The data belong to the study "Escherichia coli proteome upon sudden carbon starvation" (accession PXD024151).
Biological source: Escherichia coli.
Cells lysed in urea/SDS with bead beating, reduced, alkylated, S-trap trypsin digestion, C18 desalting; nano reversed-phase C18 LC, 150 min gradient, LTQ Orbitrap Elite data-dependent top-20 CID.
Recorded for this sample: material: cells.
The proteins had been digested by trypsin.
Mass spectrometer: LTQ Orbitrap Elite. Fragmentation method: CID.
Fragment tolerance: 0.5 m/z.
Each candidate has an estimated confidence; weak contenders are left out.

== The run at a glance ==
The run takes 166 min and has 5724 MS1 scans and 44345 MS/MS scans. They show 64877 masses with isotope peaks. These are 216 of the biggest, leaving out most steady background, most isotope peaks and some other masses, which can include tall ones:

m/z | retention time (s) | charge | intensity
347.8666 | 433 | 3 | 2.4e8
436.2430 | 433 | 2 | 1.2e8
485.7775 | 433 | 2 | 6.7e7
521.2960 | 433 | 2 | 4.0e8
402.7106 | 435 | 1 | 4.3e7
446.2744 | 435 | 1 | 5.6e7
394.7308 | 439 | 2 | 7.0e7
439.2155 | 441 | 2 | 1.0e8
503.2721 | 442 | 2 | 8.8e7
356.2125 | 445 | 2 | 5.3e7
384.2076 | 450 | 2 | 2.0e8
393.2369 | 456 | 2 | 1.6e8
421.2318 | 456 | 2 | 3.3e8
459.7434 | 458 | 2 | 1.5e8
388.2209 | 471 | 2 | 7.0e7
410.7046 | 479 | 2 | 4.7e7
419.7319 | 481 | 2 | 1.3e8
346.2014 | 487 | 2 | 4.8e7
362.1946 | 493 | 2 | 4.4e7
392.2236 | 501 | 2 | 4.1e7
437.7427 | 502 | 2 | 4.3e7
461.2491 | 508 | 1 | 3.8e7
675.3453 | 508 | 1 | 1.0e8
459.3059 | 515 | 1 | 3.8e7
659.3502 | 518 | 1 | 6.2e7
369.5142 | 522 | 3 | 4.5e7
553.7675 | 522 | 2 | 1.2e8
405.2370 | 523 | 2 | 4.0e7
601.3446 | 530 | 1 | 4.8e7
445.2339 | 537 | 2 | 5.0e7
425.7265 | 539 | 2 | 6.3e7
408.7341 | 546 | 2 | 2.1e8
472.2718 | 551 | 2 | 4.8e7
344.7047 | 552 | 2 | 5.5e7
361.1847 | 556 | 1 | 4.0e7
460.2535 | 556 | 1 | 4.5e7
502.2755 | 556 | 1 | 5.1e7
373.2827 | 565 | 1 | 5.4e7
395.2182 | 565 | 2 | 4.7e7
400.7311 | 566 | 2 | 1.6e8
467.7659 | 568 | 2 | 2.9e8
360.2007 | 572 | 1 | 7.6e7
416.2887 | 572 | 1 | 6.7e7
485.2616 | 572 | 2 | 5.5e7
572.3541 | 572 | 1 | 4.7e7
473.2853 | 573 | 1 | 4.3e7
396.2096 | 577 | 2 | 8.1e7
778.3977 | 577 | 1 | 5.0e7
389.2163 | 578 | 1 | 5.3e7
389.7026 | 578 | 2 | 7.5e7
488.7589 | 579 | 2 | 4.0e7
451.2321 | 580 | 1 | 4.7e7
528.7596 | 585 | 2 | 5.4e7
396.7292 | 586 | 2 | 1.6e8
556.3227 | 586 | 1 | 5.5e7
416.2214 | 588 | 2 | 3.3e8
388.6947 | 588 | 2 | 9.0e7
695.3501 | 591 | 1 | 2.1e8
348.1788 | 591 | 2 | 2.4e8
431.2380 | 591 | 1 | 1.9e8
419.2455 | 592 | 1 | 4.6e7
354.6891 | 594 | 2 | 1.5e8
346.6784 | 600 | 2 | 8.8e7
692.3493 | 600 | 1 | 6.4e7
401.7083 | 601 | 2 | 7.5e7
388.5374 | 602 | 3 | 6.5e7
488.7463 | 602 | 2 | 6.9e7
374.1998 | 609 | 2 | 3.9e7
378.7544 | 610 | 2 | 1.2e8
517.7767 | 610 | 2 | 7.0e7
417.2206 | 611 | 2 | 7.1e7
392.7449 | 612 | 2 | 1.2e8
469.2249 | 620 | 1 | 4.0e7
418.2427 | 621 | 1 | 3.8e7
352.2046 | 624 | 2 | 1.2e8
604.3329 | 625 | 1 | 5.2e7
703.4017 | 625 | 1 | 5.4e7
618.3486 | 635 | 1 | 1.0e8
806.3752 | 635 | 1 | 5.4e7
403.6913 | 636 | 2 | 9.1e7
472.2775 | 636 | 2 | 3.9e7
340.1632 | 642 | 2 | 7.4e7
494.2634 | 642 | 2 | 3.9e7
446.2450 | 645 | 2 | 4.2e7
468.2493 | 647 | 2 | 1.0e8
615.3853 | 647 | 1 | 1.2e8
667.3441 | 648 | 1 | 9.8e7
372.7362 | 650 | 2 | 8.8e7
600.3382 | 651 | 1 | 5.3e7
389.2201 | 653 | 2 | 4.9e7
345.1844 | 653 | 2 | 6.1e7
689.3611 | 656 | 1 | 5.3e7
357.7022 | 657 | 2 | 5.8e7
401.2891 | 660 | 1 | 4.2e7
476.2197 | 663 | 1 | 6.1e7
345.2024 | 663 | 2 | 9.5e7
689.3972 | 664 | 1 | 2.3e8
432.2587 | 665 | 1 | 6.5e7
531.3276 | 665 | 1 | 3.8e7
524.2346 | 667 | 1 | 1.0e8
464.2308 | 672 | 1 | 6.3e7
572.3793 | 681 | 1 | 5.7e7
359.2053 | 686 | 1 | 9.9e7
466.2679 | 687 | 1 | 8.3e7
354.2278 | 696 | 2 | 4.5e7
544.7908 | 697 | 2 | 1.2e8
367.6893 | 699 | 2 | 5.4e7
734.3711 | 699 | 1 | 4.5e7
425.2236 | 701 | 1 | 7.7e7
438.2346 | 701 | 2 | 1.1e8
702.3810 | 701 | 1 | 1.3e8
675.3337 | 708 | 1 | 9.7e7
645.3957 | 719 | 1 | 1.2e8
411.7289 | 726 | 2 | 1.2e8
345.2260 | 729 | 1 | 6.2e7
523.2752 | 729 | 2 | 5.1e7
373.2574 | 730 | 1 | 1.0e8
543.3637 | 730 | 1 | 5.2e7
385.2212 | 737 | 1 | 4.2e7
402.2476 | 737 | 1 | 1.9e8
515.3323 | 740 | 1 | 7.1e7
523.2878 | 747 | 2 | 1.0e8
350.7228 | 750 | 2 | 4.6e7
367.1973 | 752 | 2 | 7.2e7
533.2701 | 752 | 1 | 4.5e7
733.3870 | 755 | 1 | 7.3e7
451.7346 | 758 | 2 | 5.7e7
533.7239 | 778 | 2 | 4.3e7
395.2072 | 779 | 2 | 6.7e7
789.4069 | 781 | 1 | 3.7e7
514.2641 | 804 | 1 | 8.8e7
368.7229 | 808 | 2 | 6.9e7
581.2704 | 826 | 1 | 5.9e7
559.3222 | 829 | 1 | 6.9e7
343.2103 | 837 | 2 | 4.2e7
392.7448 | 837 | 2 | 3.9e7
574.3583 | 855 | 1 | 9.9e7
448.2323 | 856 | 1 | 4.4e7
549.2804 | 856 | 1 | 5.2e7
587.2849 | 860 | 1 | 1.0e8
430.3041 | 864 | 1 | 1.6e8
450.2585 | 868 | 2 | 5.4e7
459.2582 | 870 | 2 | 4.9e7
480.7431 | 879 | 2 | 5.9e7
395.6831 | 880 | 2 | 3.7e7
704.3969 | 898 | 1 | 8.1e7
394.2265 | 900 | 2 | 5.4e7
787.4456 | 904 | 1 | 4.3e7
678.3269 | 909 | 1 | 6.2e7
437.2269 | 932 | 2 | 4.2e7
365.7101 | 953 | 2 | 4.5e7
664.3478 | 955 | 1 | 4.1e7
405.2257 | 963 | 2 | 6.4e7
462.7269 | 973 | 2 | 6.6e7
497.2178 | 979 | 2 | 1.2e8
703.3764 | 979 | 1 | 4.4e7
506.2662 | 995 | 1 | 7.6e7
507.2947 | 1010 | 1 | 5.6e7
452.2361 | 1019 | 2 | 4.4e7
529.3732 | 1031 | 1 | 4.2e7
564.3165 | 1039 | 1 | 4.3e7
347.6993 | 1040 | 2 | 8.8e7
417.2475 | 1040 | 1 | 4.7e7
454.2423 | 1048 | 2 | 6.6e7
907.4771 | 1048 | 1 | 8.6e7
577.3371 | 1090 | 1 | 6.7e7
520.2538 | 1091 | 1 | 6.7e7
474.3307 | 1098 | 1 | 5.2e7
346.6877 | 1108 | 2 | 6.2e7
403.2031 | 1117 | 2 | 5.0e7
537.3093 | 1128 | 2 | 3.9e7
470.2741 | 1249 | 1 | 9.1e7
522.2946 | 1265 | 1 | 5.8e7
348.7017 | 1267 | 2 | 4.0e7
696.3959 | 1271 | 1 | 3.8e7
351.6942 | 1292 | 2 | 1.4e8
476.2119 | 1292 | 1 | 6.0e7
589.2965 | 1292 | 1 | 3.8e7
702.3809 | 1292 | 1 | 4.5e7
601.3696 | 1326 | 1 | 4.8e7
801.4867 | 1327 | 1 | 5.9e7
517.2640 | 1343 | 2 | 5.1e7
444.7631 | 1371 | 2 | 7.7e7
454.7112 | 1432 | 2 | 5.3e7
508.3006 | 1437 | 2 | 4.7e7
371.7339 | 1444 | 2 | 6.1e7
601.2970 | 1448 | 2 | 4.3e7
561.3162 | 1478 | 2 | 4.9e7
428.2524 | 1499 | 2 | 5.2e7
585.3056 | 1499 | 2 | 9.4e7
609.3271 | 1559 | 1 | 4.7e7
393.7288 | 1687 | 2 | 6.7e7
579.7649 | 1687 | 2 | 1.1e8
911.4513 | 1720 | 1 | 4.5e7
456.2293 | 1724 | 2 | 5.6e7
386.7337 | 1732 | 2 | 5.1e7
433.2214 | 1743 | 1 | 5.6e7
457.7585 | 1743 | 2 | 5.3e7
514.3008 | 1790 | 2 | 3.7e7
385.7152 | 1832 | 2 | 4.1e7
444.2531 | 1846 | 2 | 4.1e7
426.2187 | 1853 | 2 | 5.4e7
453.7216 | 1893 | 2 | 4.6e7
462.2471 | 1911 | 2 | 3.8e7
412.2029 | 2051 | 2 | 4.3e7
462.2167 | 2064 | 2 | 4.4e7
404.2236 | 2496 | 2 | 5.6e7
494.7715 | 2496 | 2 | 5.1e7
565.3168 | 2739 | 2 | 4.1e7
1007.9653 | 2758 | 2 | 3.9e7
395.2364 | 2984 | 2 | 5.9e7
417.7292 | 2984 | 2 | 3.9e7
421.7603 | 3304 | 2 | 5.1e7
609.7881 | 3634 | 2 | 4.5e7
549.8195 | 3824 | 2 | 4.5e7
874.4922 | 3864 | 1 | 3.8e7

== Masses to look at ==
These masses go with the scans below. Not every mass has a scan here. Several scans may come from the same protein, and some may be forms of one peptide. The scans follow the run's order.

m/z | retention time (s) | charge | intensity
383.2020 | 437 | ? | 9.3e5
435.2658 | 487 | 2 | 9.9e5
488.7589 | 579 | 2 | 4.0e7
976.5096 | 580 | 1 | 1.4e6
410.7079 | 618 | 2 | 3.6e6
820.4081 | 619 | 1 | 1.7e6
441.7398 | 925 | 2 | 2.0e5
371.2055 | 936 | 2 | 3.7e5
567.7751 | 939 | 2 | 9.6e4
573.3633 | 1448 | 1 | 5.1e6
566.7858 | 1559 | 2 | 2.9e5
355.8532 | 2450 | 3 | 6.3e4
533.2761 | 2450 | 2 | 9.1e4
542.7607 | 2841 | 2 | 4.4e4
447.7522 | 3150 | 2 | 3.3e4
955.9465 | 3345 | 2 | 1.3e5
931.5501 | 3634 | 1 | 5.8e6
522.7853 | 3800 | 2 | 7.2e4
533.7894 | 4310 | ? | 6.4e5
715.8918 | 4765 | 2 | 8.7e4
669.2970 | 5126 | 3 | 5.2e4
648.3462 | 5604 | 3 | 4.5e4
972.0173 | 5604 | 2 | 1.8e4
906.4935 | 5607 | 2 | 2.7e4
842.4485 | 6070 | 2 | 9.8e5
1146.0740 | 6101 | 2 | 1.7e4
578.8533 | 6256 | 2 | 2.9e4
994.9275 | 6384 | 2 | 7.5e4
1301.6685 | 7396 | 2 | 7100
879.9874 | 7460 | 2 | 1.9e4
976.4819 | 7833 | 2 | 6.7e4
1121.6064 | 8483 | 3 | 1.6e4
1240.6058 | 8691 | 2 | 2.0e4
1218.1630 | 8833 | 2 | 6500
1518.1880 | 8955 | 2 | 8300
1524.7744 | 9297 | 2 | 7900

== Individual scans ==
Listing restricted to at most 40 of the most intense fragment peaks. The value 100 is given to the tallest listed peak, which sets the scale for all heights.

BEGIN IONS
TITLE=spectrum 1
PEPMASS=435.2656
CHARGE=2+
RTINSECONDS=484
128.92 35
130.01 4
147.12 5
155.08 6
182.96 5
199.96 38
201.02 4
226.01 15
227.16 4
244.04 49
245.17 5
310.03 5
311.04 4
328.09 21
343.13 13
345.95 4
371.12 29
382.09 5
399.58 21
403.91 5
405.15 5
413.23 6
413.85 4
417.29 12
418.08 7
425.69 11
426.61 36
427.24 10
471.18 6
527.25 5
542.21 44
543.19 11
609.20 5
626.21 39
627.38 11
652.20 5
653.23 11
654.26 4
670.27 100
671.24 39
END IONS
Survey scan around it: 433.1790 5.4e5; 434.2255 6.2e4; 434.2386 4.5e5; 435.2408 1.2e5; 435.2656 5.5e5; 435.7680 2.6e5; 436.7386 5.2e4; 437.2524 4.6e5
Possible sequences:
1) AKQAQVPK - 99%
Protein: Probable transcriptional regulatory protein YeeN (yeeN, Q8X8V5)
Peaks accounted for: y1 (147.12); y2 (244.04); y3 (343.13); y4 (471.18); y5 (542.21); y6 (670.27); y7^2 (399.58); b2 (199.96); b3 (328.09); b5 (527.25); b6 (626.21); y1-H2O (128.92); y2-H2O (226.01); y6-NH3 (653.23); b2-NH3 (182.96); b3-H2O (310.03); b4-NH3 (382.09); b6-NH3 (609.20); a4 (371.12); precursor-H2O^2 (426.61); y5+i (543.19); b6+i (627.38); y6-NH3+i (654.26); y6+i (671.24)

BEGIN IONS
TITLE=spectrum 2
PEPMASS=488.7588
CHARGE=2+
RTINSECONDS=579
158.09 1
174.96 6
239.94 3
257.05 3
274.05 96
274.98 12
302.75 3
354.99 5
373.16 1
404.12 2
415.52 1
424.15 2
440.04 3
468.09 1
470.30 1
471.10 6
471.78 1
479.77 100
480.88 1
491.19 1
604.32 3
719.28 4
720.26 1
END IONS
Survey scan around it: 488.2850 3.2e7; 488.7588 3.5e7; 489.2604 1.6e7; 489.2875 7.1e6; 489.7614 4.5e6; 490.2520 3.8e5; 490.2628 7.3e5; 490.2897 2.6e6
Possible sequences:
1) EQDISTKR - 99%
Protein: Uracil phosphoribosyltransferase (upp, P0A8F2)
Peaks accounted for: y1 (174.96); y3 (404.12); y5 (604.32); y5^2 (302.75); y6 (719.28); y7^2 (424.15); b2-H2O (239.94); b3-H2O (354.99); b4-H2O (468.09); precursor-H2O^2 (479.77); y6+i (720.26)

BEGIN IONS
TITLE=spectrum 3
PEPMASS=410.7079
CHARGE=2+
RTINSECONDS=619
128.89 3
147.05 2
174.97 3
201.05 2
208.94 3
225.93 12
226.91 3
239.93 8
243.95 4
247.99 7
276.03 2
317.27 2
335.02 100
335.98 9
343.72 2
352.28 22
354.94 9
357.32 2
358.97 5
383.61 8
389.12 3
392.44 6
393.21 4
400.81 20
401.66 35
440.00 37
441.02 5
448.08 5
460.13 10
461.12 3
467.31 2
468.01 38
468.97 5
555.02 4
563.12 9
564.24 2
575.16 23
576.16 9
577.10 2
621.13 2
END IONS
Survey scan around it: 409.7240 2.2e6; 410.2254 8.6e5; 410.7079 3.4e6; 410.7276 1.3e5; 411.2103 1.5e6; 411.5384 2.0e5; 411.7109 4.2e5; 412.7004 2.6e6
Compared with scan 2, this peptide measures about 156.10 Da lighter. Shifted by that mass: that scan's y3 to 247.99 (y2 here), y5 to 448.08 (y4 here), y6 to 563.12 (y5 here).
Possible sequences:
1) EQDISTK - 99%
Protein: Uracil phosphoribosyltransferase (upp, P0A8F2)
Peaks accounted for: y1 (147.05); y2 (247.99); y3 (335.02); y4 (448.08); y5 (563.12); y1-H2O (128.89); b2-H2O (239.93); b3-H2O (354.94); b4-H2O (468.01); b5-H2O (555.02); precursor-H2O^2 (401.66); y5+i (564.24)

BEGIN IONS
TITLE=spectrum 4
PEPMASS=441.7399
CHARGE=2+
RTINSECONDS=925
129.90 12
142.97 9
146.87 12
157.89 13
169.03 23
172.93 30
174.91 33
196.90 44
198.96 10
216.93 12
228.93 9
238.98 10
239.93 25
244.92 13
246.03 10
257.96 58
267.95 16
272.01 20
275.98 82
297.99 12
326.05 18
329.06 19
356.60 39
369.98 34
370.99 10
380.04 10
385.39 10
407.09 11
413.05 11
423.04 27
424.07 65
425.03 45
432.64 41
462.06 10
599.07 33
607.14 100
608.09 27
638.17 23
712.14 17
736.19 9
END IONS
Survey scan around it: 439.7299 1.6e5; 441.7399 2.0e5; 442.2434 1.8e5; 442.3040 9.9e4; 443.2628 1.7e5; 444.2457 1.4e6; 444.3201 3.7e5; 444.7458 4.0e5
Possible sequences:
1) GIIHADEK - 99%
Protein: Glutamyl-Q tRNA(Asp) synthetase (gluQ, Q8X909)
Peaks accounted for: y1 (146.87); y2 (275.98); y4 (462.06); y5 (599.07); y6 (712.14); y6^2 (356.60); y7^2 (413.05); b6 (607.14); b7 (736.19); y1-NH3 (129.90); a2 (142.97); precursor-H2O^2 (432.64); b6+i (608.09)

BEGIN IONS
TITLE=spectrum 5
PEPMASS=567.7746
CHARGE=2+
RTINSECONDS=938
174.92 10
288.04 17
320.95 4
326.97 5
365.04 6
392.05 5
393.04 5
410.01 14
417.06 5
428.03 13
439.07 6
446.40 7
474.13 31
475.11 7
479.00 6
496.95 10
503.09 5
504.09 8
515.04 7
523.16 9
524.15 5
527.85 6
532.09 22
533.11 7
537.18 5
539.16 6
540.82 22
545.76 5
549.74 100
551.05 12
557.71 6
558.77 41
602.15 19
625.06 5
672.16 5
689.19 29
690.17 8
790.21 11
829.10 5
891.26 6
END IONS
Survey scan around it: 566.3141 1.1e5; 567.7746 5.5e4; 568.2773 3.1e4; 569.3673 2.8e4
Possible sequences:
1) ENTTSQGEIR - 99%
Protein: Nuclease SbcCD subunit C (sbcC, P13458)
Peaks accounted for: y1 (174.92); y2 (288.04); y3 (417.06); y4 (474.13); y5 (602.15); y6 (689.19); y7 (790.21); y8 (891.26); y9^2 (503.09); b5 (533.11); y6-NH3 (672.16); b3-H2O (326.97); b4-H2O (428.03); b5-H2O (515.04); b8-H2O (829.10); precursor-H2O^2 (558.77); y4+i (475.11)

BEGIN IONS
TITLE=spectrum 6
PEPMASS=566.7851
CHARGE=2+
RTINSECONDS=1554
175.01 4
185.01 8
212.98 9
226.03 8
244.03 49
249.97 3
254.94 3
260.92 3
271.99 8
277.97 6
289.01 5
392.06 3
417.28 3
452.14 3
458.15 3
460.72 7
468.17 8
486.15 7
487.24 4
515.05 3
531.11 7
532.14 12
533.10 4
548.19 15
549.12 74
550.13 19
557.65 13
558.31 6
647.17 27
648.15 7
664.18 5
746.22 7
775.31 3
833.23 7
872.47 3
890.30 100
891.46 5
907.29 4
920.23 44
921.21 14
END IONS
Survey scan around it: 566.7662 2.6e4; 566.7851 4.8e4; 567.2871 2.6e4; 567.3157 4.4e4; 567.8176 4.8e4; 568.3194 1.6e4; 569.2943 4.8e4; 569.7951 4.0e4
Possible sequences:
1) VISSVDDNAGR - 99%
Protein: Flagellar basal-body rod protein FlgF (flgF, P75938)
Peaks accounted for: y1 (175.01); y5 (532.14); y6 (647.17); y7 (746.22); y8 (833.23); y9 (920.23); y9^2 (460.72); b2 (212.98); b5 (486.15); y5-NH3 (515.05); b5-H2O (468.17); a2 (185.01); a3 (271.99); a5 (458.15); precursor-H2O^2 (557.65); y5+i (533.10); y6+i (648.15); y9+i (921.21)

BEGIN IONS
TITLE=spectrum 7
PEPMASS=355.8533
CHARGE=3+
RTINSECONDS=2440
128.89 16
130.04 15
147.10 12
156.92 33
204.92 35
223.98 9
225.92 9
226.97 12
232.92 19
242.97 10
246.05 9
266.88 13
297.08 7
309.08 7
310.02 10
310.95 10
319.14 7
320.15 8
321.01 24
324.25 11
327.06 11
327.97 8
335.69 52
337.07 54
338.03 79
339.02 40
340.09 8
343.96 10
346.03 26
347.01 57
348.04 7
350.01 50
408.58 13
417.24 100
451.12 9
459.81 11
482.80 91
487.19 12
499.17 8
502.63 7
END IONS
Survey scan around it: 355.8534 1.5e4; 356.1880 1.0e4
Possible sequences:
1) TMKDGWTVK - 99%
Protein: Methionine aminopeptidase (map, P0AE20)
Peaks accounted for: y1 (147.10); y2 (246.05); y3 (347.01); y7^2 (417.24); y8^2 (482.80); b2 (232.92); a2 (204.92); y4^2 or b5^2 (266.88); precursor-H2O^3 (350.01)

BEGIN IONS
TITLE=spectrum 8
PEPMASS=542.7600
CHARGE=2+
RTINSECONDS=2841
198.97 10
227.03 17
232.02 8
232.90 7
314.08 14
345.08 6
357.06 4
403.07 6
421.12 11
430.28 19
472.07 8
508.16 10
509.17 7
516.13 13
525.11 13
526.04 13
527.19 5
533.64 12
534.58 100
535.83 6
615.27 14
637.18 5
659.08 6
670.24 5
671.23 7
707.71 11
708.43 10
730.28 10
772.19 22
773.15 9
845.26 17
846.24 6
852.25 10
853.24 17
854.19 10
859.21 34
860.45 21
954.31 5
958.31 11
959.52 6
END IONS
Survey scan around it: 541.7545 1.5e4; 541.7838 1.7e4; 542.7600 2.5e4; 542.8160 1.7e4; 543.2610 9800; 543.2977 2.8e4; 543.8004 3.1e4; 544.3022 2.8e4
Possible sequences:
1) MTDTQYIGR - 99%
Protein: Glutamyl-Q tRNA(Asp) synthetase (gluQ, Q8X909)
Peaks accounted for: y2 (232.02); y3 (345.08); y4 (508.16); y7 (852.25); b7 (853.24); a4 (421.12); precursor-H2O^2 (533.64); precursor-NH3^2 (534.58); b7+i (854.19)

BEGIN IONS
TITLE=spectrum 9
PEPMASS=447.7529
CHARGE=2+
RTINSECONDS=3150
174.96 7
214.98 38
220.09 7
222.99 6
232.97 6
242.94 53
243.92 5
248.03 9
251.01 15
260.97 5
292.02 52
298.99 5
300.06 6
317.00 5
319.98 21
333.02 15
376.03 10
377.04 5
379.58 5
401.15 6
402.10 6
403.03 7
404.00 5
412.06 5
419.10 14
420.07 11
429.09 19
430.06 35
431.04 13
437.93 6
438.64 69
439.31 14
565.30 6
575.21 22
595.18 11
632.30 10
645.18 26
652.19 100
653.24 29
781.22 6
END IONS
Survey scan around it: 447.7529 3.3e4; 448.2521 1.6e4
Possible sequences:
1) LESTFAVK - 95%
Protein: Nuclease SbcCD subunit C (sbcC, P13458)
Peaks accounted for: y3 (317.00); y5 (565.30); y6 (652.19); y7 (781.22); b2 (242.94); y3-H2O (298.99); y3-NH3 (300.06); a2 (214.98); a4 (403.03); precursor-H2O^2 (438.64); y6+i (653.24)

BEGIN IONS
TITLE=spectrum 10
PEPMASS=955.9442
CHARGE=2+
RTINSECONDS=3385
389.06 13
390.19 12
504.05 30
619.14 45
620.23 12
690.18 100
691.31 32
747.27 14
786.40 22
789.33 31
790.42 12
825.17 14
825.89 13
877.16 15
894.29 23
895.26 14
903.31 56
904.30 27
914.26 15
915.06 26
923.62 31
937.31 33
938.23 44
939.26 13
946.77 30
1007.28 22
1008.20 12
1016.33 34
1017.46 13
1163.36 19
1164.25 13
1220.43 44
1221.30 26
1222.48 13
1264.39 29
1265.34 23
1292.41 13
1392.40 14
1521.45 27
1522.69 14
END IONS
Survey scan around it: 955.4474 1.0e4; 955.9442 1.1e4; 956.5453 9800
Possible sequences: unidentified

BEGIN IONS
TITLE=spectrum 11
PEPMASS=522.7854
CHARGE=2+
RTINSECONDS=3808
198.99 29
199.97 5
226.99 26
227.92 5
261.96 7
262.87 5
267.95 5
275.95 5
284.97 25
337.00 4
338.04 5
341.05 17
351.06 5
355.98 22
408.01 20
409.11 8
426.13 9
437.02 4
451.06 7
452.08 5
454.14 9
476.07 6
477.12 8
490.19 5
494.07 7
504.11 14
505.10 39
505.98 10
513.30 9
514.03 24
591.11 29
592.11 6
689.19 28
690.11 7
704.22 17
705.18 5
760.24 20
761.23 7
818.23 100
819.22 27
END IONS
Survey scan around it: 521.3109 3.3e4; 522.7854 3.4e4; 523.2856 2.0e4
Possible sequences:
1) LLNIDAEEK - 99%
Protein: L-lysine 2,3-aminomutase (epmB, P39280)
Peaks accounted for: y2 (275.95); y4 (476.07); y5 (591.11); y6 (704.22); y7 (818.23); b2 (226.99); b3 (341.05); b4 (454.14); a2 (198.99); a4 (426.13); y5+i (592.11); y6+i (705.18); y7+i (819.22)

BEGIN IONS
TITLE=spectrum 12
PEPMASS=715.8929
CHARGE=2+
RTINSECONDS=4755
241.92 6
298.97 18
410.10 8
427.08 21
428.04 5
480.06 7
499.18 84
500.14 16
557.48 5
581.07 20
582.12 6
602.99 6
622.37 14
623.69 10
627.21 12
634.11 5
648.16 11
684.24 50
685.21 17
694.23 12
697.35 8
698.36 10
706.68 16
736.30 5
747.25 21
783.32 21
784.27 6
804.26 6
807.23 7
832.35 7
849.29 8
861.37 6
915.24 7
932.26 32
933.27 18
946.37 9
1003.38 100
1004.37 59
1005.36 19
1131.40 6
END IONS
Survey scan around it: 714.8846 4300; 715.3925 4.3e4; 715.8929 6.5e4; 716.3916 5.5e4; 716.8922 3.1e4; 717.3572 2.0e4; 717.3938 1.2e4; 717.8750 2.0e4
Possible sequences:
1) LLEEYVGQPQVR - 85%
2) something unlisted - 15%
Protein: Holliday junction branch migration complex subunit RuvB (ruvB, P0A813)
Peaks accounted for: y4 (499.18); y5 (627.21); y6 (684.24); y7 (783.32); y8 (946.37); b5 (648.16); b6 (747.25); b7 (804.26); b8 (932.26); b8-NH3 (915.24); precursor-H2O^2 (706.68); y4+i (500.14); y6+i (685.21); y7+i (784.27); b8+i (933.27)

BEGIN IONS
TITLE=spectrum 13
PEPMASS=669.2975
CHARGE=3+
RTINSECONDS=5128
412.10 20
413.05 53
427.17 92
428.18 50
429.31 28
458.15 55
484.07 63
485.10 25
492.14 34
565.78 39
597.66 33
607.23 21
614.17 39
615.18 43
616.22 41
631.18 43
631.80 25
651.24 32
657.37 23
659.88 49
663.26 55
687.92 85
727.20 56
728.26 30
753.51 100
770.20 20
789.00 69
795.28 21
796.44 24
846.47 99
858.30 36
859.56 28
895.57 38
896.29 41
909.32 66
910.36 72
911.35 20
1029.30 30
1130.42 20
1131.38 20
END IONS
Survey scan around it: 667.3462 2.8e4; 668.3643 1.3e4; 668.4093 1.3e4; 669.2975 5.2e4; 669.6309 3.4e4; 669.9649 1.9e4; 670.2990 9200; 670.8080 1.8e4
Possible sequences:
1) QSVDAMLMTGDSYDC(cam)GKK - 99%
Protein: UTP--glucose-1-phosphate uridylyltransferase (galF, P0AAB7)
Peaks accounted for: y4 (492.14); y5 (607.23); y6 (770.20); y9 (1029.30); y10 (1130.42); y10^2 (565.78); y11^2 (631.18); y12^2 (687.92); y13^2 (753.51); y14^2 (789.00); y15^2 (846.47); y16^2 (896.29); y16^3 (597.66); b4-H2O (412.10); precursor-H2O^3 (663.26)

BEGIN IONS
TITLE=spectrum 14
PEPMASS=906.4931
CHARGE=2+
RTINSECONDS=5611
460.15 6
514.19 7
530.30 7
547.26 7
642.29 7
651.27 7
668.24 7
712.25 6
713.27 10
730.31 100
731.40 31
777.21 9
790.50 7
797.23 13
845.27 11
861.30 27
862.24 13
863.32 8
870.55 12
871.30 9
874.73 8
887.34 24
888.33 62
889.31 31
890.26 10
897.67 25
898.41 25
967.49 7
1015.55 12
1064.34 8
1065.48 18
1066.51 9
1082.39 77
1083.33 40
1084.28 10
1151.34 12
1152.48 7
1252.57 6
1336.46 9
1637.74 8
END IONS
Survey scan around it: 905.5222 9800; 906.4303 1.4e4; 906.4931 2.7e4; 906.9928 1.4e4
Possible sequences: none found

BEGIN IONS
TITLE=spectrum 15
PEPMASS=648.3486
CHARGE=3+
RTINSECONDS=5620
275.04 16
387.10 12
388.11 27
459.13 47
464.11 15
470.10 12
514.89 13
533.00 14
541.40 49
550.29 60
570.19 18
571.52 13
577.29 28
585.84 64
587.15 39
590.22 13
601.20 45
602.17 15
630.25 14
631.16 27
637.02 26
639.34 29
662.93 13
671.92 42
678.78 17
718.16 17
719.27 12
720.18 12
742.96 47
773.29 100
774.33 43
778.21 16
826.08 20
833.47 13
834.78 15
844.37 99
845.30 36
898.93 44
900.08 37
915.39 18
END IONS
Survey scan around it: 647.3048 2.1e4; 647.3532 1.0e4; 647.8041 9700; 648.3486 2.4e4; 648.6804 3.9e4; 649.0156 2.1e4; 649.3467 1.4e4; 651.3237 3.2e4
Possible sequences:
1) MKNINPTQTAAWQALQK - 99%
Protein: Glucose-6-phosphate isomerase (pgi, P0A6T2)
Peaks accounted for: y2 (275.04); y3 (388.11); y4 (459.13); y5 (587.15); y6 (773.29); y6^2 (387.10); y7 (844.37); y8 (915.39); y12^2 (671.92); b5 (601.20); b8^2 (464.11); b9^2 (514.89); b10^2 (550.29); b11^2 (585.84); b12^2 (678.78); b13^2 (742.96); b14^2 (778.21); b15^2 (834.78); b16^2 (898.93); y5-NH3 (570.19); y15-H2O^2 (833.47); b4-NH3 (470.10); b5+i (602.17); y6+i (774.33); y7+i (845.30)

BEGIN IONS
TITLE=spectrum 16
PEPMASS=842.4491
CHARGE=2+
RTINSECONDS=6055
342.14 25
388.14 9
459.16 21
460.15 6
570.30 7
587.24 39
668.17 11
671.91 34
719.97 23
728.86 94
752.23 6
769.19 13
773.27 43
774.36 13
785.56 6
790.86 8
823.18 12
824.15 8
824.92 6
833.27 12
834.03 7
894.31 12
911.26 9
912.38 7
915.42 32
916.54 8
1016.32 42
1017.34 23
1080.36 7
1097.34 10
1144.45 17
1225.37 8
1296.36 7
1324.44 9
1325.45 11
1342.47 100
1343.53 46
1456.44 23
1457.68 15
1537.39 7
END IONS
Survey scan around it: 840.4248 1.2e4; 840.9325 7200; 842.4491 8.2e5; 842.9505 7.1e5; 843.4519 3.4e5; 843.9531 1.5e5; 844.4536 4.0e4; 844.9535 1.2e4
Against scan 15, this peptide measures about 259.14 Da lighter. Recurring here: scan 15's y3, y4, y5, y6, y8 and y12^2. Moved by the same mass: scan 15's b5 to 342.14 (b3 here).
Possible sequences:
1) NINPTQTAAWQALQK - 99%
Protein: Glucose-6-phosphate isomerase (pgi, P0A6T2)
Peaks accounted for: y3 (388.14); y4 (459.16); y5 (587.24); y6 (773.27); y8 (915.42); y9 (1016.32); y10 (1144.45); y12 (1342.47); y12^2 (671.91); y13 (1456.44); y13^2 (728.86); y14^2 (785.56); b3 (342.14); b6 (668.17); b7 (769.19); b9 (911.26); b10 (1097.34); b11 (1225.37); b12 (1296.36); y5-NH3 (570.30); y12-NH3 (1325.45); y13-H2O^2 (719.97); b7-NH3 (752.23); b8-NH3 (823.18); b9-NH3 (894.31); b10-NH3 (1080.36); precursor-H2O^2 (833.27); y4+i (460.15); y6+i (774.36); b8-NH3+i (824.15); y8+i (916.54); y9+i (1017.34); y12+i (1343.53)

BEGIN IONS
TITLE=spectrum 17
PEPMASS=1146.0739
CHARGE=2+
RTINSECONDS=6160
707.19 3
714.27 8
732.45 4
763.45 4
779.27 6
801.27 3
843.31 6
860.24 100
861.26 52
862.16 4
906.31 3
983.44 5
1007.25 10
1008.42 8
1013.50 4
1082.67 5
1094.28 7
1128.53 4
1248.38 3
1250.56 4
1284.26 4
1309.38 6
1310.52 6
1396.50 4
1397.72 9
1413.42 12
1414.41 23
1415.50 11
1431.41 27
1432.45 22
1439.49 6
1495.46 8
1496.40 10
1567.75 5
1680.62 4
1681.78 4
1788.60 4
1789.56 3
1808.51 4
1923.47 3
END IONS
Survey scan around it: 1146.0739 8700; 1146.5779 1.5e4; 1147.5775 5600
Possible sequences:
1) LANALQNAGESQSFPPYNIEK - 90%
Protein: Small heat shock protein IbpB (ibpB, Q8XC04)
Peaks accounted for: y7 (860.24); y8 (1007.25); y9 (1094.28); y11 (1309.38); y13 (1495.46); y15 (1680.62); y16 (1808.51); b13 (1284.26); b14 (1431.41); b17 (1788.60); y7-NH3 (843.31); b7-H2O (707.19); b8-NH3 (779.27); b14-H2O (1413.42); b14-NH3 (1414.41); y7+i (861.26); y11+i (1310.52); b14-NH3+i (1415.50); b14+i (1432.45); y15+i (1681.78); b17+i (1789.56)

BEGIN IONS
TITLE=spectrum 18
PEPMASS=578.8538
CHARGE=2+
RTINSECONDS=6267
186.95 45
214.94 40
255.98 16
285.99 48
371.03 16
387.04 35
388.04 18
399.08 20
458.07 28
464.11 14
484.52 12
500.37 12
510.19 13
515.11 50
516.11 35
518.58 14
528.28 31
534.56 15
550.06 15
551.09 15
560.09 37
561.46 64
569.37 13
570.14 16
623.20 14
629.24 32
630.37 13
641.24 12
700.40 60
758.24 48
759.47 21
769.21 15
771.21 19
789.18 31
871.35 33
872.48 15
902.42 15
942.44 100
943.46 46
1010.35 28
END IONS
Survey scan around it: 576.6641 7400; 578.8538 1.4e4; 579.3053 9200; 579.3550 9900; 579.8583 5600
Possible sequences:
1) TIALELQQLK - 99%
Protein: Uncharacterized ABC transporter ATP-binding protein YadG (yadG, P36879)
Peaks accounted for: y3 (388.04); y5 (629.24); y6 (758.24); y7 (871.35); y8 (942.44); y9^2 (528.28); b2 (214.94); b3 (285.99); b4 (399.08); b6 (641.24); b7 (769.21); b9 (1010.35); b5-H2O (510.19); b6-H2O (623.20); a2 (186.95); y3-NH3 or a4 (371.03); y5+i (630.37); y7+i (872.48); y8+i (943.46)

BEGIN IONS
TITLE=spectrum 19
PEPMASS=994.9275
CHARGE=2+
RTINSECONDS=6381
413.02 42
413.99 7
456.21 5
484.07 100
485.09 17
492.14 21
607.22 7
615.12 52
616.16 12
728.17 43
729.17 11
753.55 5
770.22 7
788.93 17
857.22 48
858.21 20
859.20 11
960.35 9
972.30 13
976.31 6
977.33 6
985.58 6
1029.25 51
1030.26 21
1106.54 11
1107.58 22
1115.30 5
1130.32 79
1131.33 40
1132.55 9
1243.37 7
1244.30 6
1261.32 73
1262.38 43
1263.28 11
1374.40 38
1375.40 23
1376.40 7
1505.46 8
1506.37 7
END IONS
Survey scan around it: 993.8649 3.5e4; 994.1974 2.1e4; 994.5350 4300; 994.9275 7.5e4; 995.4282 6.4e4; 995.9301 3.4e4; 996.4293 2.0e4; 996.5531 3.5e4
Compared with scan 13, this peptide measures about 17.03 Da lighter. The peaks in common include that scan's y4, y5, y6, y9, y10 and y14^2.
Possible sequences:
1) (pyro)-QSVDAMLMTGDSYDC(cam)GKK - 99%
Protein: UTP--glucose-1-phosphate uridylyltransferase (galF, P0AAB7)
Peaks accounted for: y4 (492.14); y5 (607.22); y6 (770.22); y7 (857.22); y8 (972.30); y9 (1029.25); y10 (1130.32); y11 (1261.32); y12 (1374.40); y13 (1505.46); y14^2 (788.93); b4 (413.02); b5 (484.07); b6 (615.12); b7 (728.17); b8 (859.20); b9 (960.35); y11-H2O (1243.37); b11-NH3 (1115.30); a5 (456.21); b4+i (413.99); b5+i (485.09); b6+i (616.16); b7+i (729.17); y7+i (858.21); y9+i (1030.26); y10+i (1131.33); y11+i (1262.38); y12+i (1375.40); y13+i (1506.37)

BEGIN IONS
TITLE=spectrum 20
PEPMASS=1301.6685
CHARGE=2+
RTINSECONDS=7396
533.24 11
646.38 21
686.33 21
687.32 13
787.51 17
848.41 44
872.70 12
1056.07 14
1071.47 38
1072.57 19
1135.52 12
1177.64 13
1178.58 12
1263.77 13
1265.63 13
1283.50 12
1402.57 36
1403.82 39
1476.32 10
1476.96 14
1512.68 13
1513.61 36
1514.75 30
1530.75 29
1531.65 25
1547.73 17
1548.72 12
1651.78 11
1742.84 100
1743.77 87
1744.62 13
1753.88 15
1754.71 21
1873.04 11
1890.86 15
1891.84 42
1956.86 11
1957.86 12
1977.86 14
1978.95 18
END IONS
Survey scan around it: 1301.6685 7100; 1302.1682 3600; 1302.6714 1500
Possible sequences:
1) IVEFIEKPDQPQTLDSDIMAVGR via the M+1 peak - 55%
2) IVEFIEKPDQPQ(deam)TLDSDIMAVGR - 20%
3) IVEFIEKPDQ(deam)PQTLDSDIMAVGR - 10%
4) something unlisted - 15%
Protein: UTP--glucose-1-phosphate uridylyltransferase (galF, P0AAB7)
Peaks accounted for under the best match: y5 (533.24); y6 (646.38); y8 (848.41); y11 (1177.64); y13 (1402.57); y14 (1530.75); y16 (1742.84); b9 (1071.47); b15 (1753.88); y14-H2O (1512.68); b9+i (1072.57); y11+i (1178.58); y14+i (1531.65); y16+i (1743.77)

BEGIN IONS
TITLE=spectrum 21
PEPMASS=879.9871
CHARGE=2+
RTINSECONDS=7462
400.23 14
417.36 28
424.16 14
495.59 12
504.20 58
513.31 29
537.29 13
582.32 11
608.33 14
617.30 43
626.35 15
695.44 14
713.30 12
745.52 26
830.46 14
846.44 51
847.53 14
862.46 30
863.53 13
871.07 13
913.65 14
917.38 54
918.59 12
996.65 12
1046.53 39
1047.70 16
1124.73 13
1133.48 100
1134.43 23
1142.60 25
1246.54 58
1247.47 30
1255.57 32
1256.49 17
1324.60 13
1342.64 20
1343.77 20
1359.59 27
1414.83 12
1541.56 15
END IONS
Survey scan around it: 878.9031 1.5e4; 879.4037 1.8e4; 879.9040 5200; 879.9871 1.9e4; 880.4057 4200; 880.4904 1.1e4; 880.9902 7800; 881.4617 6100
Possible sequences:
1) ASAGLIISEATQISAQAK - 99%
Protein: N-ethylmaleimide reductase (nemA, P77258)
Peaks accounted for: y4 (417.36); y5 (504.20); y6 (617.30); y7 (745.52); y8 (846.44); y9 (917.38); y10 (1046.53); y11 (1133.48); y12 (1246.54); y13 (1359.59); b5 (400.23); b6 (513.31); b7 (626.35); b8 (713.30); b10 (913.65); b12 (1142.60); b13 (1255.57); b14 (1342.64); b16 (1541.56); b7-H2O (608.33); b8-H2O (695.44); b14-H2O (1324.60); precursor-H2O^2 (871.07); y8+i (847.53); y10+i (1047.70); y11+i (1134.43); y12+i (1247.47); b13+i (1256.49); b14+i (1343.77)

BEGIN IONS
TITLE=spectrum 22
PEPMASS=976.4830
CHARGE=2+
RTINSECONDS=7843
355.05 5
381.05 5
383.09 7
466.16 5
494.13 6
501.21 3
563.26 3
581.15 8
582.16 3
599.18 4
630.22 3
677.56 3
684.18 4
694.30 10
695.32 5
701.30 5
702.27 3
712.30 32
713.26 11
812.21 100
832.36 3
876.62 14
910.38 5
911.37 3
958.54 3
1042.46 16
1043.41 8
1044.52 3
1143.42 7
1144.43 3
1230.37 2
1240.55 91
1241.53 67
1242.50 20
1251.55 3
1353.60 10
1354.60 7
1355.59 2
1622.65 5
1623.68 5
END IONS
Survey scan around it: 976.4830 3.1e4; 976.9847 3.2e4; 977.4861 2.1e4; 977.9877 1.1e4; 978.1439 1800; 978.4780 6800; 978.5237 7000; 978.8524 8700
Possible sequences:
1) SIEPGDIPTPLMAEYYR - 99%
Protein: N-ethylmaleimide reductase (nemA, P77258)
Peaks accounted for: y3 (501.21); y4 (630.22); y5 (701.30); y6 (832.36); y8 (1042.46); y9 (1143.42); y10 (1240.55); y11 (1353.60); y11^2 (677.56); y14 (1622.65); y14^2 (812.21); y15^2 (876.62); b6 (599.18); b7 (712.30); b9 (910.38); b12 (1251.55); y9-H2O^2 (563.26); b5-H2O (466.16); b6-H2O (581.15); b7-H2O (694.30); b7-H2O+i (695.32); b7+i (713.26); b9+i (911.37); y8+i (1043.41); y9+i (1144.43); y10+i (1241.53); y11+i (1354.60); y14+i (1623.68)

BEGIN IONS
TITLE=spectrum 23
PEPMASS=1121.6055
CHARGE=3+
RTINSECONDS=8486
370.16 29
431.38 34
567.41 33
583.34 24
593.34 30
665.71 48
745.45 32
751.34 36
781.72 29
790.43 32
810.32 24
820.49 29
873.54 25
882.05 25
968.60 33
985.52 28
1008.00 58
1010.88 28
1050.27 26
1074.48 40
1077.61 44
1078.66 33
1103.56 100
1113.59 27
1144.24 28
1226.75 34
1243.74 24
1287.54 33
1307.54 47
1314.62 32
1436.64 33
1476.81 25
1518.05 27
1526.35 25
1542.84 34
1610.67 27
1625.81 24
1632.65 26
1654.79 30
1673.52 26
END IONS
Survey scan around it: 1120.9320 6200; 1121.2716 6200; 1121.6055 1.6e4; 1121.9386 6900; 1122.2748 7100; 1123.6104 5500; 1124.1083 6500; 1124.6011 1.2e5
Possible sequences: none found

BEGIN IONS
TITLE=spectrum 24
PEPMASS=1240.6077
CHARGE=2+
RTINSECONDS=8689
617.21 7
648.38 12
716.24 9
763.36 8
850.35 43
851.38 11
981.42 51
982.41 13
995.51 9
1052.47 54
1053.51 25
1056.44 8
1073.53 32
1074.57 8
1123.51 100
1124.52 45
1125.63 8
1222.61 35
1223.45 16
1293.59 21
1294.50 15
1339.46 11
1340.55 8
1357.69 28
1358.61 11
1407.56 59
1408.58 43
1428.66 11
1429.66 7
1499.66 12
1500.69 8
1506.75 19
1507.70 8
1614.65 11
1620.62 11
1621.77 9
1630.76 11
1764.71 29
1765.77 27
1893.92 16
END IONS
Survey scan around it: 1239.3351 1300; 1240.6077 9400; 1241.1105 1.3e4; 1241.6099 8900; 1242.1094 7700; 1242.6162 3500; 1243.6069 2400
Possible sequences:
1) VMSGVLEGSNVNAVAAMSDMIASAR - 99%
Protein: Flagellar basal-body rod protein FlgF (flgF, P75938)
Peaks accounted for: y6 (648.38); y7 (763.36); y8 (850.35); y9 (981.42); y10 (1052.47); y11 (1123.51); y12 (1222.61); y13 (1293.59); y14 (1407.56); y15 (1506.75); y16 (1620.62); y18 (1764.71); y19 (1893.92); b7 (716.24); b11 (1073.53); b14 (1357.69); b15 (1428.66); b16 (1499.66); b17 (1630.76); b11-NH3 (1056.44); y8+i (851.38); y9+i (982.41); b11+i (1074.57); y11+i (1124.52); y12+i (1223.45); y13+i (1294.50); b14+i (1358.61); y14+i (1408.58); b15+i (1429.66); b16+i (1500.69); y15+i (1507.70); y16+i (1621.77); y18+i (1765.77)

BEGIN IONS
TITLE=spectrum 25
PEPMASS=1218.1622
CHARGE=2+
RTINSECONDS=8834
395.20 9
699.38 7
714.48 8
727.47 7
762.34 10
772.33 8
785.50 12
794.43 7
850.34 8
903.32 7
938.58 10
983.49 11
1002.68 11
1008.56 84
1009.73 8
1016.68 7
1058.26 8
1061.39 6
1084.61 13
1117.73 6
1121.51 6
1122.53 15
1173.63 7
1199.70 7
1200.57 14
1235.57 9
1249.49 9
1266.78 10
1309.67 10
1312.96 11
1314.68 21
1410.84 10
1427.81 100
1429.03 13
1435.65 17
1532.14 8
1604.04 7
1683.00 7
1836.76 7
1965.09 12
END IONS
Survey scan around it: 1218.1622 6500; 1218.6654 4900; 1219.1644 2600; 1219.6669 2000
Possible sequences:
1) (pyro)-QAHVALQGDLNALLPALQQPLNQ - 90%
Protein: Putative acetolactate synthase isozyme 2 large subunit (ilvG, P0DP89)
Peaks accounted for: y6 (727.47); y9 (1008.56); y10 (1121.51); b9 (903.32); b10 (1016.68); b13 (1314.68); b14 (1427.81); b19 (1965.09); b19^2 (983.49); b14-NH3 (1410.84); a12 (1173.63); b7-NH3 or b14^2 (714.48); y9+i (1009.73)

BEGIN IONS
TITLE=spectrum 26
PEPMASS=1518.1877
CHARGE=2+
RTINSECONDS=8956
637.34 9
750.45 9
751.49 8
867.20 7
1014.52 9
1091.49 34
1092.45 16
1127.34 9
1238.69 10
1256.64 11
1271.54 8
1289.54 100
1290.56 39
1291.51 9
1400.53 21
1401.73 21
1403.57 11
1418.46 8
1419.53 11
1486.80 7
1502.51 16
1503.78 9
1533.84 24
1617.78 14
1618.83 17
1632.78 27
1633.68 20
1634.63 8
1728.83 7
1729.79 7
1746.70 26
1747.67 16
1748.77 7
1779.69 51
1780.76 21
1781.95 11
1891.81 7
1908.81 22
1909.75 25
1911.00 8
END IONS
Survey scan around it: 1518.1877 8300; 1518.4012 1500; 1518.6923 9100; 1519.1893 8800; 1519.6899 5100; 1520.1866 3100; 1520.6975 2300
Possible sequences:
1) TSGC(cam)SGMAYVLEFVDEPTPEDIVFEDK - 90%
Protein: Iron-binding protein IscA (iscA, P0AAD0)
Peaks accounted for: y5 (637.34); y6 (750.45); y9 (1091.49); y11 (1289.54); y12 (1418.46); y13 (1533.84); y14 (1632.78); y15 (1779.69); y16 (1908.81); b10 (1014.52); b11 (1127.34); b12 (1256.64); b13 (1403.57); b14 (1502.51); b15 (1617.78); b16 (1746.70); y11-H2O (1271.54); y12-H2O (1400.53); y16-NH3 (1891.81); b12-H2O (1238.69); b16-H2O (1728.83); y9+i (1092.45); y11+i (1290.56); b15+i (1618.83); y14+i (1633.68); b16-H2O+i (1729.79); b16+i (1747.67); y15+i (1780.76); y16+i (1909.75)

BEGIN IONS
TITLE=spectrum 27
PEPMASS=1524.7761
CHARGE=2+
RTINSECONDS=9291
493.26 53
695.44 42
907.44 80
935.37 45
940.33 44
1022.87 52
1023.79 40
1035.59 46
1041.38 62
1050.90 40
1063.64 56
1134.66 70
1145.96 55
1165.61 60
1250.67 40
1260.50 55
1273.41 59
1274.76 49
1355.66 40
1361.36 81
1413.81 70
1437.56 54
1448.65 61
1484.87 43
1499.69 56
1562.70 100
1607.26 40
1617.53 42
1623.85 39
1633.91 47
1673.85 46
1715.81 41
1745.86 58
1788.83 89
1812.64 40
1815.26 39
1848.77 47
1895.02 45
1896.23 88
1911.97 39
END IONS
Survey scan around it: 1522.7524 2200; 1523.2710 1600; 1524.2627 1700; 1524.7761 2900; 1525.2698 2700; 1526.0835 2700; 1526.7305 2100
Possible sequences: no confident match

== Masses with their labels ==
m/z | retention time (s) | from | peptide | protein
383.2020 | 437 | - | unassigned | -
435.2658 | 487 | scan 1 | AKQAQVPK | yeeN
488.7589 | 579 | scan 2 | EQDISTKR | upp
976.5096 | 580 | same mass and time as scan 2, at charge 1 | EQDISTKR | upp
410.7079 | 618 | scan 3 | EQDISTK | upp
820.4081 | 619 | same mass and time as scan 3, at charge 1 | EQDISTK | upp
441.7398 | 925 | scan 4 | GIIHADEK | gluQ
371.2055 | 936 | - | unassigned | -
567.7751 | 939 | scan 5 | ENTTSQGEIR | sbcC
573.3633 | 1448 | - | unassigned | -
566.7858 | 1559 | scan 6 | VISSVDDNAGR | flgF
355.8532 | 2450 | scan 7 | TMKDGWTVK | map
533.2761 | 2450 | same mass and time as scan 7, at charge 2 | TMKDGWTVK | map
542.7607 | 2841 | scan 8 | MTDTQYIGR | gluQ
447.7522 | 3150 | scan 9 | LESTFAVK | sbcC
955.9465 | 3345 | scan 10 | unassigned | -
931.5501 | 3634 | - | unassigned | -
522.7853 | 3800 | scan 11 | LLNIDAEEK | epmB
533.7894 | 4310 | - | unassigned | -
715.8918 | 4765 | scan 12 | LLEEYVGQPQVR | ruvB
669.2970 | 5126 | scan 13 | QSVDAMLMTGDSYDC(cam)GKK | galF
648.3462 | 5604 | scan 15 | MKNINPTQTAAWQALQK | pgi
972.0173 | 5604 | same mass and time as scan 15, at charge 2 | MKNINPTQTAAWQALQK | pgi
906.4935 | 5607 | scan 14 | unassigned | -
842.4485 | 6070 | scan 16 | NINPTQTAAWQALQK | pgi
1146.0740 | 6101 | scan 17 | LANALQNAGESQSFPPYNIEK | ibpB
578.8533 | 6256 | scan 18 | TIALELQQLK | yadG
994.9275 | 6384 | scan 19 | (pyro)-QSVDAMLMTGDSYDC(cam)GKK | galF
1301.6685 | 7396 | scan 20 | IVEFIEKPDQPQTLDSDIMAVGR via the M+1 peak (modification uncertain) | galF
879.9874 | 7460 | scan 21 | ASAGLIISEATQISAQAK | nemA
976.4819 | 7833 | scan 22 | SIEPGDIPTPLMAEYYR | nemA
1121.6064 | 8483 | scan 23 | unassigned | -
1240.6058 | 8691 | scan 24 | VMSGVLEGSNVNAVAAMSDMIASAR | flgF
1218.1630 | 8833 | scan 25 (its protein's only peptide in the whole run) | (pyro)-QAHVALQGDLNALLPALQQPLNQ | ilvG (rests on one peptide)
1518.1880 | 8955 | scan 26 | TSGC(cam)SGMAYVLEFVDEPTPEDIVFEDK | iscA
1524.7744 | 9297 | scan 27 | unassigned | -

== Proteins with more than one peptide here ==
- Scans 2 and 3: 2 peptides of Uracil phosphoribosyltransferase (upp, P0A8F2). These scans cover residues 20-27 of its 208 residues.
- Scans 4 and 8: 2 peptides of Glutamyl-Q tRNA(Asp) synthetase (gluQ, Q8X909). These scans cover residues 11-19 and 158-165 of its 308 residues.
- Scans 5 and 9: 2 peptides of Nuclease SbcCD subunit C (sbcC, P13458). These scans cover residues 841-850 and 1041-1048 of its 1048 residues.
- Scans 6 and 24: 2 peptides of Flagellar basal-body rod protein FlgF (flgF, P75938). These scans cover residues 201-225 and 233-243 of its 251 residues.
- Scans 13, 19 and 20: 2 peptides of UTP--glucose-1-phosphate uridylyltransferase (galF, P0AAB7). These scans cover residues 192-214 and 249-266 of its 297 residues.
- Scans 15 and 16: 2 peptides of Glucose-6-phosphate isomerase (pgi, P0A6T2). These scans cover residues 1-17 of its 549 residues.
- Scans 21 and 22: 2 peptides of N-ethylmaleimide reductase (nemA, P77258). These scans cover residues 31-47 and 50-67 of its 365 residues.